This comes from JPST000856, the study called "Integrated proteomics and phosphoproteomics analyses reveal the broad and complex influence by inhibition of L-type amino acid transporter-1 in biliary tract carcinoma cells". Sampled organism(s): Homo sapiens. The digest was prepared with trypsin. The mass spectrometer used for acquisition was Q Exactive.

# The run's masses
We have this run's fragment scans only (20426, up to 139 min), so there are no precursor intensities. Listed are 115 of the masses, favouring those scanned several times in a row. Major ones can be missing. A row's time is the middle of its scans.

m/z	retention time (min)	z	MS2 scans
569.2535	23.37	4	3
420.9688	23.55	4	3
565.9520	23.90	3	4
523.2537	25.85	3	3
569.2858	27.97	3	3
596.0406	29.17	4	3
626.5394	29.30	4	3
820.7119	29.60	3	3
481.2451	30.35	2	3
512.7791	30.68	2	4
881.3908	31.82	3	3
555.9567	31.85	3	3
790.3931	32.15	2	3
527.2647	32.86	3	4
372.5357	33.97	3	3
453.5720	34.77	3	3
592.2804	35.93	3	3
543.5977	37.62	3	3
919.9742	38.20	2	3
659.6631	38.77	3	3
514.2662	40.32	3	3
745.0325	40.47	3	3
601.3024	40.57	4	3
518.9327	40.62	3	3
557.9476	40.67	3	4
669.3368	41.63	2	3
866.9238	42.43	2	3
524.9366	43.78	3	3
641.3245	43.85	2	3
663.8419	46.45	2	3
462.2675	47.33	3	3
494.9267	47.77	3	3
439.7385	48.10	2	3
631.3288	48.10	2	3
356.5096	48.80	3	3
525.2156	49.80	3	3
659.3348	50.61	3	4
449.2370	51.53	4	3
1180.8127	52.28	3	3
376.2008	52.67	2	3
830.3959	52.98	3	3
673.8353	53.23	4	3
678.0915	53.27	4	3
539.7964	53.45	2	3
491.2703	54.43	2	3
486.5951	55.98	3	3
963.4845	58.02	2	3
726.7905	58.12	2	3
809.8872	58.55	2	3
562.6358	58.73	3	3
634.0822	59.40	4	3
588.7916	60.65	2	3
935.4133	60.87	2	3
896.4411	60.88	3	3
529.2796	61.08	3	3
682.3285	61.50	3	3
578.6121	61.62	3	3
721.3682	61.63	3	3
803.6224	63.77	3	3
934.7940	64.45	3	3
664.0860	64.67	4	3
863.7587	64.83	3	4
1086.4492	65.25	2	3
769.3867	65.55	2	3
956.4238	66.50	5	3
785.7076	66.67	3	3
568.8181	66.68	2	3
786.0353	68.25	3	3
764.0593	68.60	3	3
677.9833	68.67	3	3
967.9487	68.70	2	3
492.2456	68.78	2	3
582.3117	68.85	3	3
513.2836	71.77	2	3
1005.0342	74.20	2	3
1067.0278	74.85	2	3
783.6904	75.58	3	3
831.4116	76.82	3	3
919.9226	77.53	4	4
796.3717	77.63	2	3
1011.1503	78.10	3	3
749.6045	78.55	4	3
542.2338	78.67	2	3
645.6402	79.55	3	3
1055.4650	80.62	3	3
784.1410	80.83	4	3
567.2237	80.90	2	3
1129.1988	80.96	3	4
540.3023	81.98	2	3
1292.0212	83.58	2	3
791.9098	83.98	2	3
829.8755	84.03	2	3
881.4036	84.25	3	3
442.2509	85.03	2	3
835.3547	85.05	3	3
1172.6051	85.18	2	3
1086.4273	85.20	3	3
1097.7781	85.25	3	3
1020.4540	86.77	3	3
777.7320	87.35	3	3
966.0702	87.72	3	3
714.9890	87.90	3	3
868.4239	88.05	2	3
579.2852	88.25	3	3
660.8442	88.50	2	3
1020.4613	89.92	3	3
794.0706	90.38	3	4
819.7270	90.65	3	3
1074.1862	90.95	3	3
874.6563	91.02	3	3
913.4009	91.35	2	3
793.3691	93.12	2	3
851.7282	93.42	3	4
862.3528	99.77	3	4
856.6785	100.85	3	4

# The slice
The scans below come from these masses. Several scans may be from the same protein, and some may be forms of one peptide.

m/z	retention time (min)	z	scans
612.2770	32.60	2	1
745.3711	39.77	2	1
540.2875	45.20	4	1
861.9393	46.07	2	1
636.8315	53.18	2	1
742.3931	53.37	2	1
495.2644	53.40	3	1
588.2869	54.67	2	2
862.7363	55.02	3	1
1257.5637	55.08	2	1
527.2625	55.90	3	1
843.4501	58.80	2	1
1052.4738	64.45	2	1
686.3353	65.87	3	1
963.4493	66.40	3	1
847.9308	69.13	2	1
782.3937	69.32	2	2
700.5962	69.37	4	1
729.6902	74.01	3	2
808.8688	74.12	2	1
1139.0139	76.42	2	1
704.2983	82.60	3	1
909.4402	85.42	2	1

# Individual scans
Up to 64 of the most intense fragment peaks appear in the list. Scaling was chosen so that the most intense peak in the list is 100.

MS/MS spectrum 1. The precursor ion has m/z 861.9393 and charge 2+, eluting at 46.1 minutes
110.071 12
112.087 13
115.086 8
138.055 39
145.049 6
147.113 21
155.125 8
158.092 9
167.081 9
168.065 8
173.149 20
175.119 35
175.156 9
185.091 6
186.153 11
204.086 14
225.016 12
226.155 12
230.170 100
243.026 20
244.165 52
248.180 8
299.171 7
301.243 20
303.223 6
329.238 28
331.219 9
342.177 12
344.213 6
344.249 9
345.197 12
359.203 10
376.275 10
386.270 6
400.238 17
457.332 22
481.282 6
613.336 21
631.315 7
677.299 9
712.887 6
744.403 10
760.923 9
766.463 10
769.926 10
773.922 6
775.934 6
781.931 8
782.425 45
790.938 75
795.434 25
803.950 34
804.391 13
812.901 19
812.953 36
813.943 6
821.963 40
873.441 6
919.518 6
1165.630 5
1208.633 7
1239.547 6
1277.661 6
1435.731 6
Annotation: 175.119 y1, 359.203 y3, 631.315 y6, 744.403 y7, 873.441 y8, 613.336 y11^2, 331.219 b1, 158.092 y1-17, 342.177 y3-17, 1208.633 y11-17, 400.238 b2-98, 303.223 a1, 812.953 p-98^2, 112.087 immonium R-17, 230.170 tag ion
Top hit: (tmt)-TS(ph)PVREIGQSPSR
Confidence: 0.99

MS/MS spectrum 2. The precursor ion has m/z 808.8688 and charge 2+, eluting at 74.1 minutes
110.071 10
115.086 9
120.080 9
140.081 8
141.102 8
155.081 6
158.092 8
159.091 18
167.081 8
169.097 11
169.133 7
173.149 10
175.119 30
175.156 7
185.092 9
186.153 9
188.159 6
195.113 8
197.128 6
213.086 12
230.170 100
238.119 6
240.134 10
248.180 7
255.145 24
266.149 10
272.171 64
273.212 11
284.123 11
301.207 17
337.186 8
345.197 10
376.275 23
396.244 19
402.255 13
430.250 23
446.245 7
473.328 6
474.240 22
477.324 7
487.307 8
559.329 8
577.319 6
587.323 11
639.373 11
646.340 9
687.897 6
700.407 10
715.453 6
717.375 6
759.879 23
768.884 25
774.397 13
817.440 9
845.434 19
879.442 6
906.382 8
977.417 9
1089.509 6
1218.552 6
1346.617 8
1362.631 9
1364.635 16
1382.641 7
Annotation: 175.119 y1, 272.171 y2, 301.207 b1, 430.250 b2, 577.319 b3, 158.092 y1-17, 255.145 y2-17, 1089.509 y10-98, 1218.552 y11-98, 646.340 b4-98, 717.375 b5-98, 774.397 b6-98, 845.434 b7-98, 273.212 a1, 402.255 a2, 759.879 p-98^2, 120.080 immonium F, 159.091 immonium W, 230.170 tag ion
Top hit: (tmt)-AEFS(ph)AGAWSEPR
Confidence: 0.99

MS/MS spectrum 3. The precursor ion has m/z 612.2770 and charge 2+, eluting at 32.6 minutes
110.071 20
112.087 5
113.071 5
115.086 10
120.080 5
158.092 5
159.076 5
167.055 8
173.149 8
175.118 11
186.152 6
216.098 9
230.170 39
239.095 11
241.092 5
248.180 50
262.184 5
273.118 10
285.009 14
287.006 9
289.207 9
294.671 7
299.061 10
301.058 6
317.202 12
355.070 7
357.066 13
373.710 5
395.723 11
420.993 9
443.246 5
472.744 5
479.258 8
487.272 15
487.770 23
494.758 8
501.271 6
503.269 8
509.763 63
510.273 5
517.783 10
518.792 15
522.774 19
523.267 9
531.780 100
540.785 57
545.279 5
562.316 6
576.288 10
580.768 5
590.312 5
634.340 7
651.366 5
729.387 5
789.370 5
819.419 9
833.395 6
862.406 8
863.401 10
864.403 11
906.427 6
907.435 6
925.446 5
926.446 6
Annotation: none made
Top hit: none found

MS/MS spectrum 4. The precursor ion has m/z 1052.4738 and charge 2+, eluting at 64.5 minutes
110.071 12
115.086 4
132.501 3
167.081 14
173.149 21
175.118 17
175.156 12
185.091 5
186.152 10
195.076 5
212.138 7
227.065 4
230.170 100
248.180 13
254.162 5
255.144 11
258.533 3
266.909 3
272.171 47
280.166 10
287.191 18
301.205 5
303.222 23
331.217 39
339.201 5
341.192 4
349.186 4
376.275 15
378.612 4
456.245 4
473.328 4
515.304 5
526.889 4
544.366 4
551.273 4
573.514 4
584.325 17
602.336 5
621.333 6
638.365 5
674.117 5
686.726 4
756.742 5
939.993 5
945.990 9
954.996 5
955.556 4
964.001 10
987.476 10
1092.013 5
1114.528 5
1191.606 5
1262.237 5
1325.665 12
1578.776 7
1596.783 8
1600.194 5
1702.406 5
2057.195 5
Annotation: 175.118 y1, 272.171 y2, 331.217 b1, 515.304 b3, 254.162 y2-18, 255.144 y2-17, 341.192 y3-98, 638.365 y6-98, 1114.528 y10-98, 584.325 b4-98, 303.222 a1, 339.201 internal-PLQ, 230.170 tag ion
Top hit: (tmt)-TPSS(ph)PLQSC(cam)TPSLS(ph)PR
Confidence: 0.70
Lower-ranked matches: (tmt)-TPSSPLQSC(cam)T(ph)PSLS(ph)PR (confidence 0.20); (tmt)-TPSSPLQS(ph)C(cam)TPSLS(ph)PR (confidence 0.10)
The doubt is over which residue is modified.

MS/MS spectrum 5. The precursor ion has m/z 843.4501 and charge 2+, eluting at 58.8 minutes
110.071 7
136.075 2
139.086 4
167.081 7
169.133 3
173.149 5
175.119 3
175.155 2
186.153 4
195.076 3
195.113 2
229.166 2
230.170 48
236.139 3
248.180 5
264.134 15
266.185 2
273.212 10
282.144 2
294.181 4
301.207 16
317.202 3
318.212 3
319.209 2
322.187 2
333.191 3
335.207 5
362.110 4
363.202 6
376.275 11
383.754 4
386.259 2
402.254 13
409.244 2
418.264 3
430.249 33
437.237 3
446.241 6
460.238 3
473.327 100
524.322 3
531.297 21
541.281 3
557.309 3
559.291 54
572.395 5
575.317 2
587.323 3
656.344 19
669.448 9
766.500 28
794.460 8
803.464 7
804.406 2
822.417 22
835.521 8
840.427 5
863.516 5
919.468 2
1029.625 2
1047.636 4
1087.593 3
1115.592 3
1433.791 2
Annotation: 376.275 y1, 473.327 y2, 572.395 y3, 669.448 y4, 766.500 y5, 383.754 y5^2, 301.207 b1, 430.249 b2, 559.291 b3, 656.344 b4, 835.521 y6-98, 418.264 y6-98^2, 1029.625 y8-98, 541.281 b3-18, 822.417 b6-98, 919.468 b7-98, 1115.592 b9-98, 273.212 a1, 402.254 a2, 531.297 a3, 794.460 p-98^2, 195.113 internal-PP, 294.181 internal-PPV, 362.110 internal-PPS(ph), 230.170 tag ion
Top hit: (tmt)-AEEPPS(ph)PPVPK(tmt)
Confidence: 0.99

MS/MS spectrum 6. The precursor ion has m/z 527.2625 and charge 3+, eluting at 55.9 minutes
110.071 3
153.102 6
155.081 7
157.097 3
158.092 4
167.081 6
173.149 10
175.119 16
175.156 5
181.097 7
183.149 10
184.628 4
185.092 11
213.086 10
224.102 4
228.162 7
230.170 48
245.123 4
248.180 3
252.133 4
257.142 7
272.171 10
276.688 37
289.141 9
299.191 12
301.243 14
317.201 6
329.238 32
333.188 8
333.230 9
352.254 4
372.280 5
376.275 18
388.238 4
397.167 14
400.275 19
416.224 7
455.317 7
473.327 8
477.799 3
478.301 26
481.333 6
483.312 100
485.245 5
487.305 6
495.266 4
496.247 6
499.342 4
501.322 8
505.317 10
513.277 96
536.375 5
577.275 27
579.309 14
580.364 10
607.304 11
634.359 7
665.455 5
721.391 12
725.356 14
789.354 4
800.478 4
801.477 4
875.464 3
Annotation: 175.119 y1, 333.188 y3, 577.275 y5, 289.141 y5^2, 789.354 y7, 329.238 b1, 400.275 b2, 158.092 y1-17, 245.123 y2-17, 416.224 y4-64, 513.277 y5-64, 257.142 y5-64^2, 725.356 y7-64, 483.312 b3-98, 580.364 b4-98, 301.243 a1, 372.280 a2, 230.170 tag ion
Top hit: (tmt)-VAT(ph)PLPDPM(ox)ASR
Confidence: 0.99

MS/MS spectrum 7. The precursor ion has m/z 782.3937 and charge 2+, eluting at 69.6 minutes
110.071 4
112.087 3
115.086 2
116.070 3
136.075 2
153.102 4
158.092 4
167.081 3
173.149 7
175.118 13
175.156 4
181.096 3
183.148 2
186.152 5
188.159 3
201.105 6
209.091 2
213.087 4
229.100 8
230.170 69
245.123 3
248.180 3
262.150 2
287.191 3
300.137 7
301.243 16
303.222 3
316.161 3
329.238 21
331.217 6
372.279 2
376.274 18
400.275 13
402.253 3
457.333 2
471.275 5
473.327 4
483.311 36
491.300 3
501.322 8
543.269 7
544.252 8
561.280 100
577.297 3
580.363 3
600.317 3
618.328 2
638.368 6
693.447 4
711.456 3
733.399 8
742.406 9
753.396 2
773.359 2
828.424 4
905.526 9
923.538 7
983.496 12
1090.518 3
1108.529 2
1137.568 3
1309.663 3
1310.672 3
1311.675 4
Relative to scan 6, the neutral mass is about 15.99 Da lighter. Shared peaks include scan 6's b1, b2 and y1. Shifted by that mass: that scan's y5 to 561.280, y7 to 773.359.
Annotation: 175.118 y1, 262.150 y2, 561.280 y5, 773.359 y7, 983.496 y9, 329.238 b1, 400.275 b2, 158.092 y1-17, 245.123 y2-17, 316.161 y3-17, 543.269 y5-18, 544.252 y5-17, 1137.568 y11-98, 483.311 b3-98, 580.363 b4-98, 693.447 b5-98, 905.526 b7-98, 301.243 a1, 372.279 a2, 733.399 p-98^2, 201.105 internal-PM-28, 213.087 internal-PD, 229.100 internal-PM, 300.137 internal-PMA, 112.087 immonium R-17, 230.170 tag ion
Top hit: (tmt)-VAT(ph)PLPDPMASR
Confidence: 0.99

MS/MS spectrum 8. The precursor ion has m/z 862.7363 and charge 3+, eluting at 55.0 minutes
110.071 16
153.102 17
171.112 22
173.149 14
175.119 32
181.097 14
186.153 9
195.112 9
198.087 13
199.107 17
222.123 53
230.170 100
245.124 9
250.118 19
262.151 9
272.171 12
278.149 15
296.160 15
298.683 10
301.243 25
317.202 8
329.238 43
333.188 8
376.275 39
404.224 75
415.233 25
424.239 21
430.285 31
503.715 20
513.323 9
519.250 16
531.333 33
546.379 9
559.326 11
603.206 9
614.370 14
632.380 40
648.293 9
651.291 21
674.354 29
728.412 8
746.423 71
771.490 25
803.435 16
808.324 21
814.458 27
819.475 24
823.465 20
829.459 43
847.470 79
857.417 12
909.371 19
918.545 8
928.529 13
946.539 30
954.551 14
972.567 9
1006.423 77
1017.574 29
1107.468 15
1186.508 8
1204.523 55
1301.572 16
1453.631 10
Annotation: 175.119 y1, 262.151 y2, 333.188 y3, 404.224 y4, 519.250 y5, 648.293 y6, 808.324 y7, 909.371 y8, 1006.423 y9, 503.715 y9^2, 1107.468 y10, 1204.523 y11, 1301.572 y12, 651.291 y12^2, 329.238 b1, 430.285 b2, 531.333 b3, 632.380 b4, 746.423 b5, 847.470 b6, 946.539 b7, 1017.574 b8, 245.124 y2-17, 1186.508 y11-18, 513.323 b3-18, 614.370 b4-18, 728.412 b5-18, 829.459 b6-18, 928.529 b7-18, 301.243 a1, 819.475 a6, 918.545 a7, 171.112 internal-VA, 181.097 internal-PT-18, 195.112 internal-PP, 199.107 internal-PT, 278.149 internal-PPT-18, 296.160 internal-PPT, 603.206 internal-PTC(cam)ED, 230.170 tag ion
Top hit: (tmt)-VTTTNTVAST(ph)PPTPTC(cam)EDAASR
Confidence: 0.80
Lower-ranked matches: (tmt)-VTTTNTVAS(ph)TPPTPTC(cam)EDAASR (confidence 0.20)
The doubt is over which residue is modified.

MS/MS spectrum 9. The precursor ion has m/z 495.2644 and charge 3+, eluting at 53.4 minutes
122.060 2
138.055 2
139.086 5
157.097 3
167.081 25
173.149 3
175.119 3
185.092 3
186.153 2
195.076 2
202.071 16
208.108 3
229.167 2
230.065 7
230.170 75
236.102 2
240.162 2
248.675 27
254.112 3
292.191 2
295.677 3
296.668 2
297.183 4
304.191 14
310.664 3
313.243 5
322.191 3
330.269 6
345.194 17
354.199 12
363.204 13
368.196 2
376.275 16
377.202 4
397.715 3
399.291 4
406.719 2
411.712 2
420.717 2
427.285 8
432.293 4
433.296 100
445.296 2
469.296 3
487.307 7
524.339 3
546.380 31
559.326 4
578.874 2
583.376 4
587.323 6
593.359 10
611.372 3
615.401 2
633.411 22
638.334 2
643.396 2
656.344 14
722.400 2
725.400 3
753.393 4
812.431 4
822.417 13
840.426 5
Annotation: 376.275 y1, 633.411 y4, 587.323 b3, 445.296 y2-18, 615.401 y4-18, 656.344 b4-98, 753.393 b5-98, 559.326 a3, 230.170 tag ion
Top hit: (tmt)-EEVS(ph)PLGSK(tmt)
Confidence: 0.85
Lower-ranked matches: something else (confidence 0.15)

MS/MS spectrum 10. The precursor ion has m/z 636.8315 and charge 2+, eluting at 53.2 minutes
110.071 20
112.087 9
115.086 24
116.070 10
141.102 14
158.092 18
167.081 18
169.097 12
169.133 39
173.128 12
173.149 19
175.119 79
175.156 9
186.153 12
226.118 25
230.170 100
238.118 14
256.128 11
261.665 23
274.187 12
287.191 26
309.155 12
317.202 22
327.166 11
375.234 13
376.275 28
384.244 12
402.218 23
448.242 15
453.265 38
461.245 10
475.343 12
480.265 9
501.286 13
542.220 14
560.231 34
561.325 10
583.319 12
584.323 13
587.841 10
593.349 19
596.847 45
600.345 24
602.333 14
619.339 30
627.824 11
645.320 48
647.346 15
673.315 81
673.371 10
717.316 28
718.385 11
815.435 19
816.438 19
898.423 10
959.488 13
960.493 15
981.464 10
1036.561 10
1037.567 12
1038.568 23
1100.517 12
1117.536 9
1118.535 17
Annotation: 175.119 y1, 274.187 y2, 375.234 y3, 600.345 y5, 317.202 b1, 560.231 b2, 673.315 b3, 898.423 b5, 158.092 y1-17, 583.319 y5-17, 542.220 b2-18, 981.464 b6-18, 645.320 a3, 587.841 p-98^2, 627.824 p-18^2, 309.155 internal-PQT-18, 327.166 internal-PQT, 112.087 immonium R-17, 230.170 tag ion
Top hit: (tmt)-SY(ph)LPQTVR
Confidence: 0.99

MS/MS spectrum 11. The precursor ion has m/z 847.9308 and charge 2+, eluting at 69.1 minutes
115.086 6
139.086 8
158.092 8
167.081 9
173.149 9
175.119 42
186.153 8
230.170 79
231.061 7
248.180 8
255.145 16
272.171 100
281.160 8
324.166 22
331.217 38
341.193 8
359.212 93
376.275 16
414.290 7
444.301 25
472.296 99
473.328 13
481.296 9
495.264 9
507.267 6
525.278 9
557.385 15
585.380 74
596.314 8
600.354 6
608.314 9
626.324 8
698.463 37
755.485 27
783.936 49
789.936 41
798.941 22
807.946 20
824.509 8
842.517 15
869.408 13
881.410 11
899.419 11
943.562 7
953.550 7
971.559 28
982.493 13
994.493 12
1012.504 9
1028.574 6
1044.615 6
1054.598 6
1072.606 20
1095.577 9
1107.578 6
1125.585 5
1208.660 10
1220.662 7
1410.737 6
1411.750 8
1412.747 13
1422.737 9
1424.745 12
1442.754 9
Annotation: 175.119 y1, 272.171 y2, 359.212 b1, 472.296 b2, 585.380 b3, 698.463 b4, 755.485 b5, 842.517 b6, 971.559 b7, 1072.606 b8, 158.092 y1-17, 255.145 y2-17, 341.193 y3-98, 525.278 y5-98, 626.324 y6-98, 899.419 y9-98, 1012.504 y10-98, 1125.585 y11-98, 824.509 b6-18, 953.550 b7-18, 1054.598 b8-18, 331.217 a1, 444.301 a2, 557.385 a3, 943.562 a7, 1044.615 a8, 798.941 p-98^2, 230.170 tag ion
Top hit: (tmt)-ELILGSETPSS(ph)PR
Confidence: 0.95

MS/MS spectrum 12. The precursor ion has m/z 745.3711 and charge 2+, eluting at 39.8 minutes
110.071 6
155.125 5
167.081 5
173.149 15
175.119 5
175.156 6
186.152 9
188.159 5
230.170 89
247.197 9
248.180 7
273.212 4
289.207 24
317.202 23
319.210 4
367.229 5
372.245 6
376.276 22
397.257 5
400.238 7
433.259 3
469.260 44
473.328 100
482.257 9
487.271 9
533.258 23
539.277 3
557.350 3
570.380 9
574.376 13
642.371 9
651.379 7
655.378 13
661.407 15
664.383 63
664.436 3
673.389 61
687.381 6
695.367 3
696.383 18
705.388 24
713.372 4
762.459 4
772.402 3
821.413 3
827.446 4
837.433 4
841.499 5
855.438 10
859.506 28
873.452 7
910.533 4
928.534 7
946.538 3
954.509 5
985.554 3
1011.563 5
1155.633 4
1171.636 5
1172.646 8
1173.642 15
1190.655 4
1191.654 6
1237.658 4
Annotation: 376.276 y1, 473.328 y2, 574.376 y3, 661.407 y4, 762.459 y5, 859.506 y6, 317.202 b1, 557.350 y3-17, 841.499 y6-18, 928.534 y7-98, 400.238 b2-64, 533.258 b3-98, 289.207 a1, 696.383 p-98^2, 713.372 p-64^2, 230.170 tag ion
Top hit: (tmt)-SM(ox)S(ph)PTSTPK(tmt)
Confidence: 0.98

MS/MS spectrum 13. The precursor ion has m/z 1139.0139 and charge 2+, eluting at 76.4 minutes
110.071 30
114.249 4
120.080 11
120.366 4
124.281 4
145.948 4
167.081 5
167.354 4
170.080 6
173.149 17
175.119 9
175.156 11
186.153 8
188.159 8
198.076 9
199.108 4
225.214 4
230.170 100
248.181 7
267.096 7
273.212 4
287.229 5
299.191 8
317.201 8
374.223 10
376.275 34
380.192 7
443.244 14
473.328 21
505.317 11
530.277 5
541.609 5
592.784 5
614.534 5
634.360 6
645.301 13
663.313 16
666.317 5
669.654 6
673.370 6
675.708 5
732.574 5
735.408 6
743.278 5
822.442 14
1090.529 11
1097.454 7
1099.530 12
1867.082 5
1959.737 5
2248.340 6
Annotation: 376.275 y1, 505.317 y2, 634.360 y3, 735.408 y4, 822.442 y5, 317.201 b1, 374.223 b2, 743.278 b5, 443.244 b3-98, 530.277 b4-98, 645.301 b5-98, 1097.454 b9-98, 120.080 immonium F, 230.170 tag ion
Top hit: (tmt)-SGS(ph)SDSSYDFLSTEEK(tmt)
Confidence: 0.55
Lower-ranked matches: (tmt)-SGSSDS(ph)SYDFLSTEEK(tmt) (confidence 0.20); (tmt)-SGSSDSS(ph)YDFLSTEEK(tmt) (confidence 0.10); (tmt)-SGSS(ph)DSSYDFLSTEEK(tmt) (confidence 0.10)
The doubt is over which residue is modified.

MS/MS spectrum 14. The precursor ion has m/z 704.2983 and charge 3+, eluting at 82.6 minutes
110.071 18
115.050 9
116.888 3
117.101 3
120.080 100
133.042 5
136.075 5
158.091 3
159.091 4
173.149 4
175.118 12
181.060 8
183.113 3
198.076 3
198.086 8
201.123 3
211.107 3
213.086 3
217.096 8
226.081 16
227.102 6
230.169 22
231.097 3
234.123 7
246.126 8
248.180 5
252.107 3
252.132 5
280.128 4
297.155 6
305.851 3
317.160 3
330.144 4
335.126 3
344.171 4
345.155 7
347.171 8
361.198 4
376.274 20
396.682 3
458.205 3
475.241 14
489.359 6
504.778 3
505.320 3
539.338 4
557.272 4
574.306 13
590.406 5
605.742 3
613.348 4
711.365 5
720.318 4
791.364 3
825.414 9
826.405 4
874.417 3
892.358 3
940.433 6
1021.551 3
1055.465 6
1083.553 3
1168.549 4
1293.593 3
Annotation: 175.118 y1, 361.198 y2, 475.241 y3, 574.306 y4, 711.365 y5, 825.414 y6, 940.433 y7, 1055.465 y8, 1168.549 y9, 158.091 y1-17, 344.171 y2-17, 330.144 b3-98, 458.205 b4-98, 557.272 b5-98, 720.318 b12-98^2, 252.107 internal-NH, 110.071 immonium H, 120.080 immonium F, 133.042 immonium C(cam), 159.091 immonium W
Top hit: (ac)-AFS(ph)QVQC(cam)LDDNHVNWR
Confidence: 0.99

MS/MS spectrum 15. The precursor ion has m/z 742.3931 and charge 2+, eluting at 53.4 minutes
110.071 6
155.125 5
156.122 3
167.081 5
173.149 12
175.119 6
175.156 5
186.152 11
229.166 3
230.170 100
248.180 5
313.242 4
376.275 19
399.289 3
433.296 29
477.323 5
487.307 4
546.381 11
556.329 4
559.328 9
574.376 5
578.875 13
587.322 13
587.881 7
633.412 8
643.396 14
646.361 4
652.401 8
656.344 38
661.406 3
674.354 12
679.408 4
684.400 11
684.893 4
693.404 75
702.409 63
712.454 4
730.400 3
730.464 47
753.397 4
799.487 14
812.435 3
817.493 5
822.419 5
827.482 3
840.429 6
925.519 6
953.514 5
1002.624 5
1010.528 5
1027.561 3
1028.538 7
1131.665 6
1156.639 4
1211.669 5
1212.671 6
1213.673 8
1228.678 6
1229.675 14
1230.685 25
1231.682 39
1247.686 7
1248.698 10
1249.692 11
Same neutral mass as scan 9, at another charge and at about the same time. The peaks in common include scan 9's b3, y1 and y4.
Annotation: 376.275 y1, 633.412 y4, 730.464 y5, 587.322 b3, 712.454 y5-18, 799.487 y6-98, 656.344 b4-98, 753.397 b5-98, 1010.528 b8-98, 559.328 a3, 693.404 p-98^2, 230.170 tag ion
Top hit: (tmt)-EEVS(ph)PLGSK(tmt)
Confidence: 0.85
Lower-ranked matches: (tmt)-EEVS(ph)PLSGK(tmt) (confidence 0.15)
Two adjacent residues could be the other way round.

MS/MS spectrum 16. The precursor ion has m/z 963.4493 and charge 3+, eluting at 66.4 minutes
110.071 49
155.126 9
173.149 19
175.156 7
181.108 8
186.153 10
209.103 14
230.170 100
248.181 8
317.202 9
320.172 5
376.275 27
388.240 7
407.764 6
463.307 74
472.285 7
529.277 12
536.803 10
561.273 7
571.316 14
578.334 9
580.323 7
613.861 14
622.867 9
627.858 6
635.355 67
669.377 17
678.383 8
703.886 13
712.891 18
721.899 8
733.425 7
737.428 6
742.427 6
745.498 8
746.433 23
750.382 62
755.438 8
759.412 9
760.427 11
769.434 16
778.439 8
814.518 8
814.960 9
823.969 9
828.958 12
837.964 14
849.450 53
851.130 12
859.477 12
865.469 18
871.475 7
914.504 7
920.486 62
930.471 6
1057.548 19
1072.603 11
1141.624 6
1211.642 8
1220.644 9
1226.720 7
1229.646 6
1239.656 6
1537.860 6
Annotation: 376.275 y1, 463.307 y2, 578.334 y3, 635.355 y4, 750.382 y5, 849.450 y6, 920.486 y7, 1057.548 y8, 529.277 y8^2, 317.202 b1, 388.240 b2, 745.498 b3, 1239.656 y10-98, 814.518 b4-98, 407.764 b4-98^2, 472.285 b5-98^2, 1072.603 b6-98, 536.803 b6-98^2, 580.323 b7-98^2, 181.108 internal-HA-28, 209.103 internal-HA, 110.071 immonium H, 230.170 tag ion
Top hit: (tmt)-SAK(tmt)S(ph)EESLT(ph)S(ph)LHAVDGDSK(tmt)
Confidence: 0.75
Lower-ranked matches: (tmt)-SAK(tmt)S(ph)EES(ph)LTS(ph)LHAVDGDSK(tmt) (confidence 0.20)
The doubt is over which residue is modified.

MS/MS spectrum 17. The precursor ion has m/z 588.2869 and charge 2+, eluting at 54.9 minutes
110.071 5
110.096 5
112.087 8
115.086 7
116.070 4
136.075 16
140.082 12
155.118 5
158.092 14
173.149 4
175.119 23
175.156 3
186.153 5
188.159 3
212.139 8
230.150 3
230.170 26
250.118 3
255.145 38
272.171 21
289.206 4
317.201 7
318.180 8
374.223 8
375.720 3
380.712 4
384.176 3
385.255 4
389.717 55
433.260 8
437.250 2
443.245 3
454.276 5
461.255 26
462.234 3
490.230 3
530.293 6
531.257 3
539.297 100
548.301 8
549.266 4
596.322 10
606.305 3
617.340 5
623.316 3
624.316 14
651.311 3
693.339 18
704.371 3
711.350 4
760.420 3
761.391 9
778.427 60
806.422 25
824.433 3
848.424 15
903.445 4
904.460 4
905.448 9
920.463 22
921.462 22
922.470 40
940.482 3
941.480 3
Annotation: 175.119 y1, 272.171 y2, 385.255 y3, 317.201 b1, 374.223 b2, 461.255 b3, 624.316 b4, 158.092 y1-17, 255.145 y2-17, 454.276 y4-98, 617.340 y5-98, 704.371 y6-98, 761.391 y7-98, 443.245 b3-18, 606.305 b4-18, 693.339 b5-98, 806.422 b6-98, 289.206 a1, 433.260 a3, 596.322 a4, 539.297 p-98^2, 112.087 immonium R-17, 136.075 immonium Y, 230.170 tag ion
Top hit: (tmt)-SGSYS(ph)LPR
Confidence: 0.99

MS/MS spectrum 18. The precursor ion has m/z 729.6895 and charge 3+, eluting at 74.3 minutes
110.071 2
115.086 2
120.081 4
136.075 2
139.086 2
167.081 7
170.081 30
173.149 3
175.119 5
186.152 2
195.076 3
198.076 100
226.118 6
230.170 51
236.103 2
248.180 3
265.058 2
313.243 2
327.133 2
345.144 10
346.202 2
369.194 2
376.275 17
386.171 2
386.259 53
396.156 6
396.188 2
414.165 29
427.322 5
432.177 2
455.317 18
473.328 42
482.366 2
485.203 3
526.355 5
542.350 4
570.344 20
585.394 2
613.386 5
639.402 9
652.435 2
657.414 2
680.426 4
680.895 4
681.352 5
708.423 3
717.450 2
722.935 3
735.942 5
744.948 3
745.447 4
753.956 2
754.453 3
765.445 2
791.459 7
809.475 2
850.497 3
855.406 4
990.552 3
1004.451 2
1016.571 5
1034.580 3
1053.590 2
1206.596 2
Annotation: none made
Top hit: not identified

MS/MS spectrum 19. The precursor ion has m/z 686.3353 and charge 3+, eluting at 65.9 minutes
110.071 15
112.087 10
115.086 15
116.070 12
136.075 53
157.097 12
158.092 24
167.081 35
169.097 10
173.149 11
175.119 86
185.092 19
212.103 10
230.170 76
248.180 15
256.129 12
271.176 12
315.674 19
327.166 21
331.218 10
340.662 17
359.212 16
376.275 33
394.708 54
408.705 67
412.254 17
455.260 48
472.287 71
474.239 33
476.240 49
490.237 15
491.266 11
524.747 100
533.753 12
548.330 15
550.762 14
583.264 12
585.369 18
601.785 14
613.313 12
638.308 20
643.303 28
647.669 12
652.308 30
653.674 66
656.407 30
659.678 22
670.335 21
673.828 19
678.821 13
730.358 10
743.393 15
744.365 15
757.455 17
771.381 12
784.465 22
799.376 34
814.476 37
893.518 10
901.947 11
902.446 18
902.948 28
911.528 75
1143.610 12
Annotation: 175.119 y1, 472.287 y4, 585.369 y5, 656.407 y6, 757.455 y7, 814.476 y8, 911.528 y9, 359.212 b1, 474.239 b2, 315.674 b3^2, 408.705 b5^2, 490.237 b6^2, 158.092 y1-17, 271.176 y2-17, 455.260 y4-17, 893.518 y9-18, 1143.610 y11-98, 743.393 y14-98^2, 613.313 b3-17, 670.335 b4-17, 799.376 b5-17, 524.747 b7-98^2, 601.785 b9-98^2, 652.308 b10-98^2, 744.365 b12-98^2, 331.218 a1, 653.674 p-98^3, 157.097 internal-PS-28, 167.081 internal-PS-18, 185.092 internal-PS, 256.129 internal-PGT, 327.166 internal-PGTA, 112.087 immonium R-17, 136.075 immonium Y, 230.170 tag ion
Top hit: (tmt)-EDRGEYS(ph)PGTALPSLR
Confidence: 0.99

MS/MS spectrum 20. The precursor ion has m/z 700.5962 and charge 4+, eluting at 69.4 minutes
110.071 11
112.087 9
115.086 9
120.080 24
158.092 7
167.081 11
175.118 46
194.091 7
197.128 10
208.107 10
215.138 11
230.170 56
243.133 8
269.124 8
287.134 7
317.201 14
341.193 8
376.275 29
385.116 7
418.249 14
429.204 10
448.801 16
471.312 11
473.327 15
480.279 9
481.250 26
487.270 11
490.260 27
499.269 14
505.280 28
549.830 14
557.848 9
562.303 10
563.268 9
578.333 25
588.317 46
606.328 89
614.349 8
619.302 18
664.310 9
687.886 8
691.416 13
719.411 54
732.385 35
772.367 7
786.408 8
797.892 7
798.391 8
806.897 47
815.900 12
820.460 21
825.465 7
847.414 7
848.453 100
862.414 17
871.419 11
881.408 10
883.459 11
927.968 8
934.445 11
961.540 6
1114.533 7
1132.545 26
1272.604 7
Annotation: 175.118 y1, 490.260 y4, 619.302 y5, 732.385 y6, 847.414 y7, 934.445 y8, 1132.545 y10, 317.201 b1, 418.249 b2, 505.280 b3, 606.328 b4, 719.411 b5, 848.453 b6, 961.540 b7, 158.092 y1-17, 287.134 y2-17, 1114.533 y10-18, 1272.604 y12-98, 806.897 y15-98^2, 487.270 b3-18, 588.317 b4-18, 578.333 a4, 691.416 a5, 820.460 a6, 197.128 internal-TL-18, 215.138 internal-TL, 243.133 internal-LE, 341.193 internal-PSR, 112.087 immonium R-17, 230.170 tag ion
Top hit: (tmt)-STSTLEIQPSRAS(ph)PTSDIESVER
Confidence: 0.85
Lower-ranked matches: (tmt)-STSTLEIQPS(ph)RASPTSDIESVER (confidence 0.10)
The doubt is over which residue is modified.

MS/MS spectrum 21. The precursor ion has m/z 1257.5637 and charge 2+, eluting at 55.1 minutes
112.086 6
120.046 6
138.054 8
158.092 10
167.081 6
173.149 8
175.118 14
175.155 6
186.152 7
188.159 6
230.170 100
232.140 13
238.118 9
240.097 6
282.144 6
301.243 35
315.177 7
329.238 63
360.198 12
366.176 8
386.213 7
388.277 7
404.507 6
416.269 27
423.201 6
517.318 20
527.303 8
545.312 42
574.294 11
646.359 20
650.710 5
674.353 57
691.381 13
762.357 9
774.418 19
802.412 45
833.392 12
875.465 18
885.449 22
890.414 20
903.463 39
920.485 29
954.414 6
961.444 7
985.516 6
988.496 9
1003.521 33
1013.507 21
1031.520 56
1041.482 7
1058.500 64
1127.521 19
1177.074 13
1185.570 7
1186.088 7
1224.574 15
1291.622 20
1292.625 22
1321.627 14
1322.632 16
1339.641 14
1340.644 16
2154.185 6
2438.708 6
Annotation: 175.118 y1, 232.140 y2, 954.414 y10, 329.238 b1, 416.269 b2, 545.312 b3, 674.353 b4, 802.412 b5, 903.463 b6, 1031.520 b7, 158.092 y1-17, 762.357 y8-64, 833.392 y9-64, 890.414 y10-64, 961.444 y11-64, 1058.500 y12-64, 527.303 b3-18, 885.449 b6-18, 1013.507 b7-18, 301.243 a1, 388.277 a2, 517.318 a3, 646.359 a4, 774.418 a5, 875.465 a6, 1003.521 a7, 112.086 immonium R-17, 230.170 tag ion
Top hit: (tmt)-VSEEQTQPPS(ph)PAGAGM(ox)STAMGR
Confidence: 0.55
Lower-ranked matches: (tmt)-VSEEQTQPPS(ph)PAGAGMSTAM(ox)GR (confidence 0.35)
The doubt is over which residue is modified.

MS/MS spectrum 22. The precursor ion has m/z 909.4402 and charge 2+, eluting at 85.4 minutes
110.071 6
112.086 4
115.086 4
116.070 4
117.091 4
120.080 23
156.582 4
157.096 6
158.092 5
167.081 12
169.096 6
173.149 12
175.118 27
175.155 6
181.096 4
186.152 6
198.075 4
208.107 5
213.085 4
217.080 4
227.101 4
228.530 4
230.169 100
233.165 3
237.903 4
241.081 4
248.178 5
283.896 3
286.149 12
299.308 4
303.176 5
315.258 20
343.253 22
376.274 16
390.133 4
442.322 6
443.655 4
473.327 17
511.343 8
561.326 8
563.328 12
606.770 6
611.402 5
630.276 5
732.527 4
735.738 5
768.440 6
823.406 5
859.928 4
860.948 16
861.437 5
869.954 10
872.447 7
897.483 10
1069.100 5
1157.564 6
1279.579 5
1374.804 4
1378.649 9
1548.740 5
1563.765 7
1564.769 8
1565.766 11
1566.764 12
Annotation: 175.118 y1, 303.176 y2, 563.328 y4, 823.406 y6, 343.253 b1, 442.322 b2, 158.092 y1-17, 286.149 y2-17, 511.343 b3-98, 768.440 b5-98, 897.483 b6-98, 1157.564 b8-98, 315.258 a1, 390.133 internal-EEM, 112.086 immonium R-17, 120.080 immonium F, 230.169 tag ion
Top hit: (tmt)-LVS(ph)QEEMEFIQR
Confidence: 0.99

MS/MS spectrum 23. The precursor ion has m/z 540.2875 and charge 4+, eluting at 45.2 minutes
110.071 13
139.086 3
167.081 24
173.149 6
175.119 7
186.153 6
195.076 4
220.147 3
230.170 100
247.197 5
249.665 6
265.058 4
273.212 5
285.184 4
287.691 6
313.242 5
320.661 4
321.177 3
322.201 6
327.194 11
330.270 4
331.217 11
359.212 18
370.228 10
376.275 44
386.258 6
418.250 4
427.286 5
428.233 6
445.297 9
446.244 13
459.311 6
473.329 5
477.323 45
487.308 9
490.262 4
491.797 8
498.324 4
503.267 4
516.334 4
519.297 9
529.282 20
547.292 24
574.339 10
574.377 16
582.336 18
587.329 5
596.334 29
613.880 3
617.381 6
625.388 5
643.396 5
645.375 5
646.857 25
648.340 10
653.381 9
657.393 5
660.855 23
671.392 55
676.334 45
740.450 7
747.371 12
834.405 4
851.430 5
Annotation: 376.275 y1, 477.323 y2, 574.377 y3, 287.691 y3^2, 359.212 b1, 446.244 b2, 547.292 b3, 676.334 b4, 747.371 b5, 834.405 b6, 596.334 b7^2, 660.855 b8^2, 459.311 y2-18, 643.396 y4-98, 322.201 y4-98^2, 740.450 y5-98, 613.880 y7-98^2, 657.393 y8-98^2, 428.233 b2-18, 529.282 b3-18, 587.329 b7-18^2, 331.217 a1, 418.250 a2, 519.297 a3, 648.340 a4, 265.058 internal-PS(ph), 427.286 internal-SK(tmt)-18, 445.297 internal-SK(tmt), 487.308 internal-K(tmt)E, 498.324 internal-ASK(tmt)-18, 516.334 internal-ASK(tmt), 574.339 internal-SK(tmt)E, 645.375 internal-EASK(tmt), 671.392 internal-SK(tmt)EP, 230.170 tag ion
Top hit: (tmt)-ESTEASK(tmt)EPS(ph)PTK(tmt)
Confidence: 0.99

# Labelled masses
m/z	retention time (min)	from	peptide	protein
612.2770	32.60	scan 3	no label	-
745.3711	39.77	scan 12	(tmt)-SM(ox)S(ph)PTSTPK(tmt)	PCF11
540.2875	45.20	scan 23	(tmt)-ESTEASK(tmt)EPS(ph)PTK(tmt)	BICD1
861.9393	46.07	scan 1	(tmt)-TS(ph)PVREIGQSPSR	FGD6
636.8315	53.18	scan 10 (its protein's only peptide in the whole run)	(tmt)-SY(ph)LPQTVR	IL6ST (rests on one peptide)
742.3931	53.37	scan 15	(tmt)-EEVS(ph)PLGSK(tmt)	FGD6
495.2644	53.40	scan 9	(tmt)-EEVS(ph)PLGSK(tmt)	FGD6
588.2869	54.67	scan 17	(tmt)-SGSYS(ph)LPR	SARG
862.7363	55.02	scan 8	(tmt)-VTTTNTVAST(ph)PPTPTC(cam)EDAASR (site uncertain)	DCAF5
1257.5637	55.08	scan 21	(tmt)-VSEEQTQPPS(ph)PAGAGM(ox)STAMGR (site uncertain)	IFI16
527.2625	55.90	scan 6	(tmt)-VAT(ph)PLPDPM(ox)ASR	DSG2
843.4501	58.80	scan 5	(tmt)-AEEPPS(ph)PPVPK(tmt)	DCAF5
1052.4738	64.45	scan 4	(tmt)-TPSS(ph)PLQSC(cam)TPSLS(ph)PR (site uncertain)	ACD
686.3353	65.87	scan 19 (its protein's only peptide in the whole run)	(tmt)-EDRGEYS(ph)PGTALPSLR	SOX7 (rests on one peptide)
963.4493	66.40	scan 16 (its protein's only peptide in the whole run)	(tmt)-SAK(tmt)S(ph)EESLT(ph)S(ph)LHAVDGDSK(tmt) (site uncertain)	ARHGAP32 (rests on one peptide)
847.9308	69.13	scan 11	(tmt)-ELILGSETPSS(ph)PR	ACD
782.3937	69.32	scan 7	(tmt)-VAT(ph)PLPDPMASR	DSG2
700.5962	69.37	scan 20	(tmt)-STSTLEIQPSRAS(ph)PTSDIESVER (site uncertain)	DCAF5
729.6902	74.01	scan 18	no label	-
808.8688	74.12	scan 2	(tmt)-AEFS(ph)AGAWSEPR	ARL6IP6
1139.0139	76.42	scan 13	(tmt)-SGS(ph)SDSSYDFLSTEEK(tmt) (site uncertain)	SARG
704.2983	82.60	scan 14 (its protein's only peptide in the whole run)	(ac)-AFS(ph)QVQC(cam)LDDNHVNWR	FAM83G (rests on one peptide)
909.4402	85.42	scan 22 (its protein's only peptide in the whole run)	(tmt)-LVS(ph)QEEMEFIQR	KGD4 (rests on one peptide)

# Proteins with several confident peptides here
- Scans 1, 9 and 15: 2 peptides of FYVE, RhoGEF and PH domain-containing protein 6 (FGD6, Q6ZV73). These scans cover residues 61-73 and 1207-1215 of its 1430 residues.
- Scans 4 and 11: 2 peptides of Adrenocortical dysplasia protein homolog (ACD, Q96AP0). These scans cover residues 15-27 and 336-351 of its 458 residues.
- Scans 5, 8 and 20: 3 peptides of DDB1- and CUL4-associated factor 5 (DCAF5, Q96JK2). These scans cover residues 488-509, 636-658 and 789-799 of its 942 residues.
- Scans 13 and 17: 2 peptides of Specifically androgen-regulated gene protein (SARG, Q9BW04). These scans cover residues 33-48 and 129-136 of its 601 residues.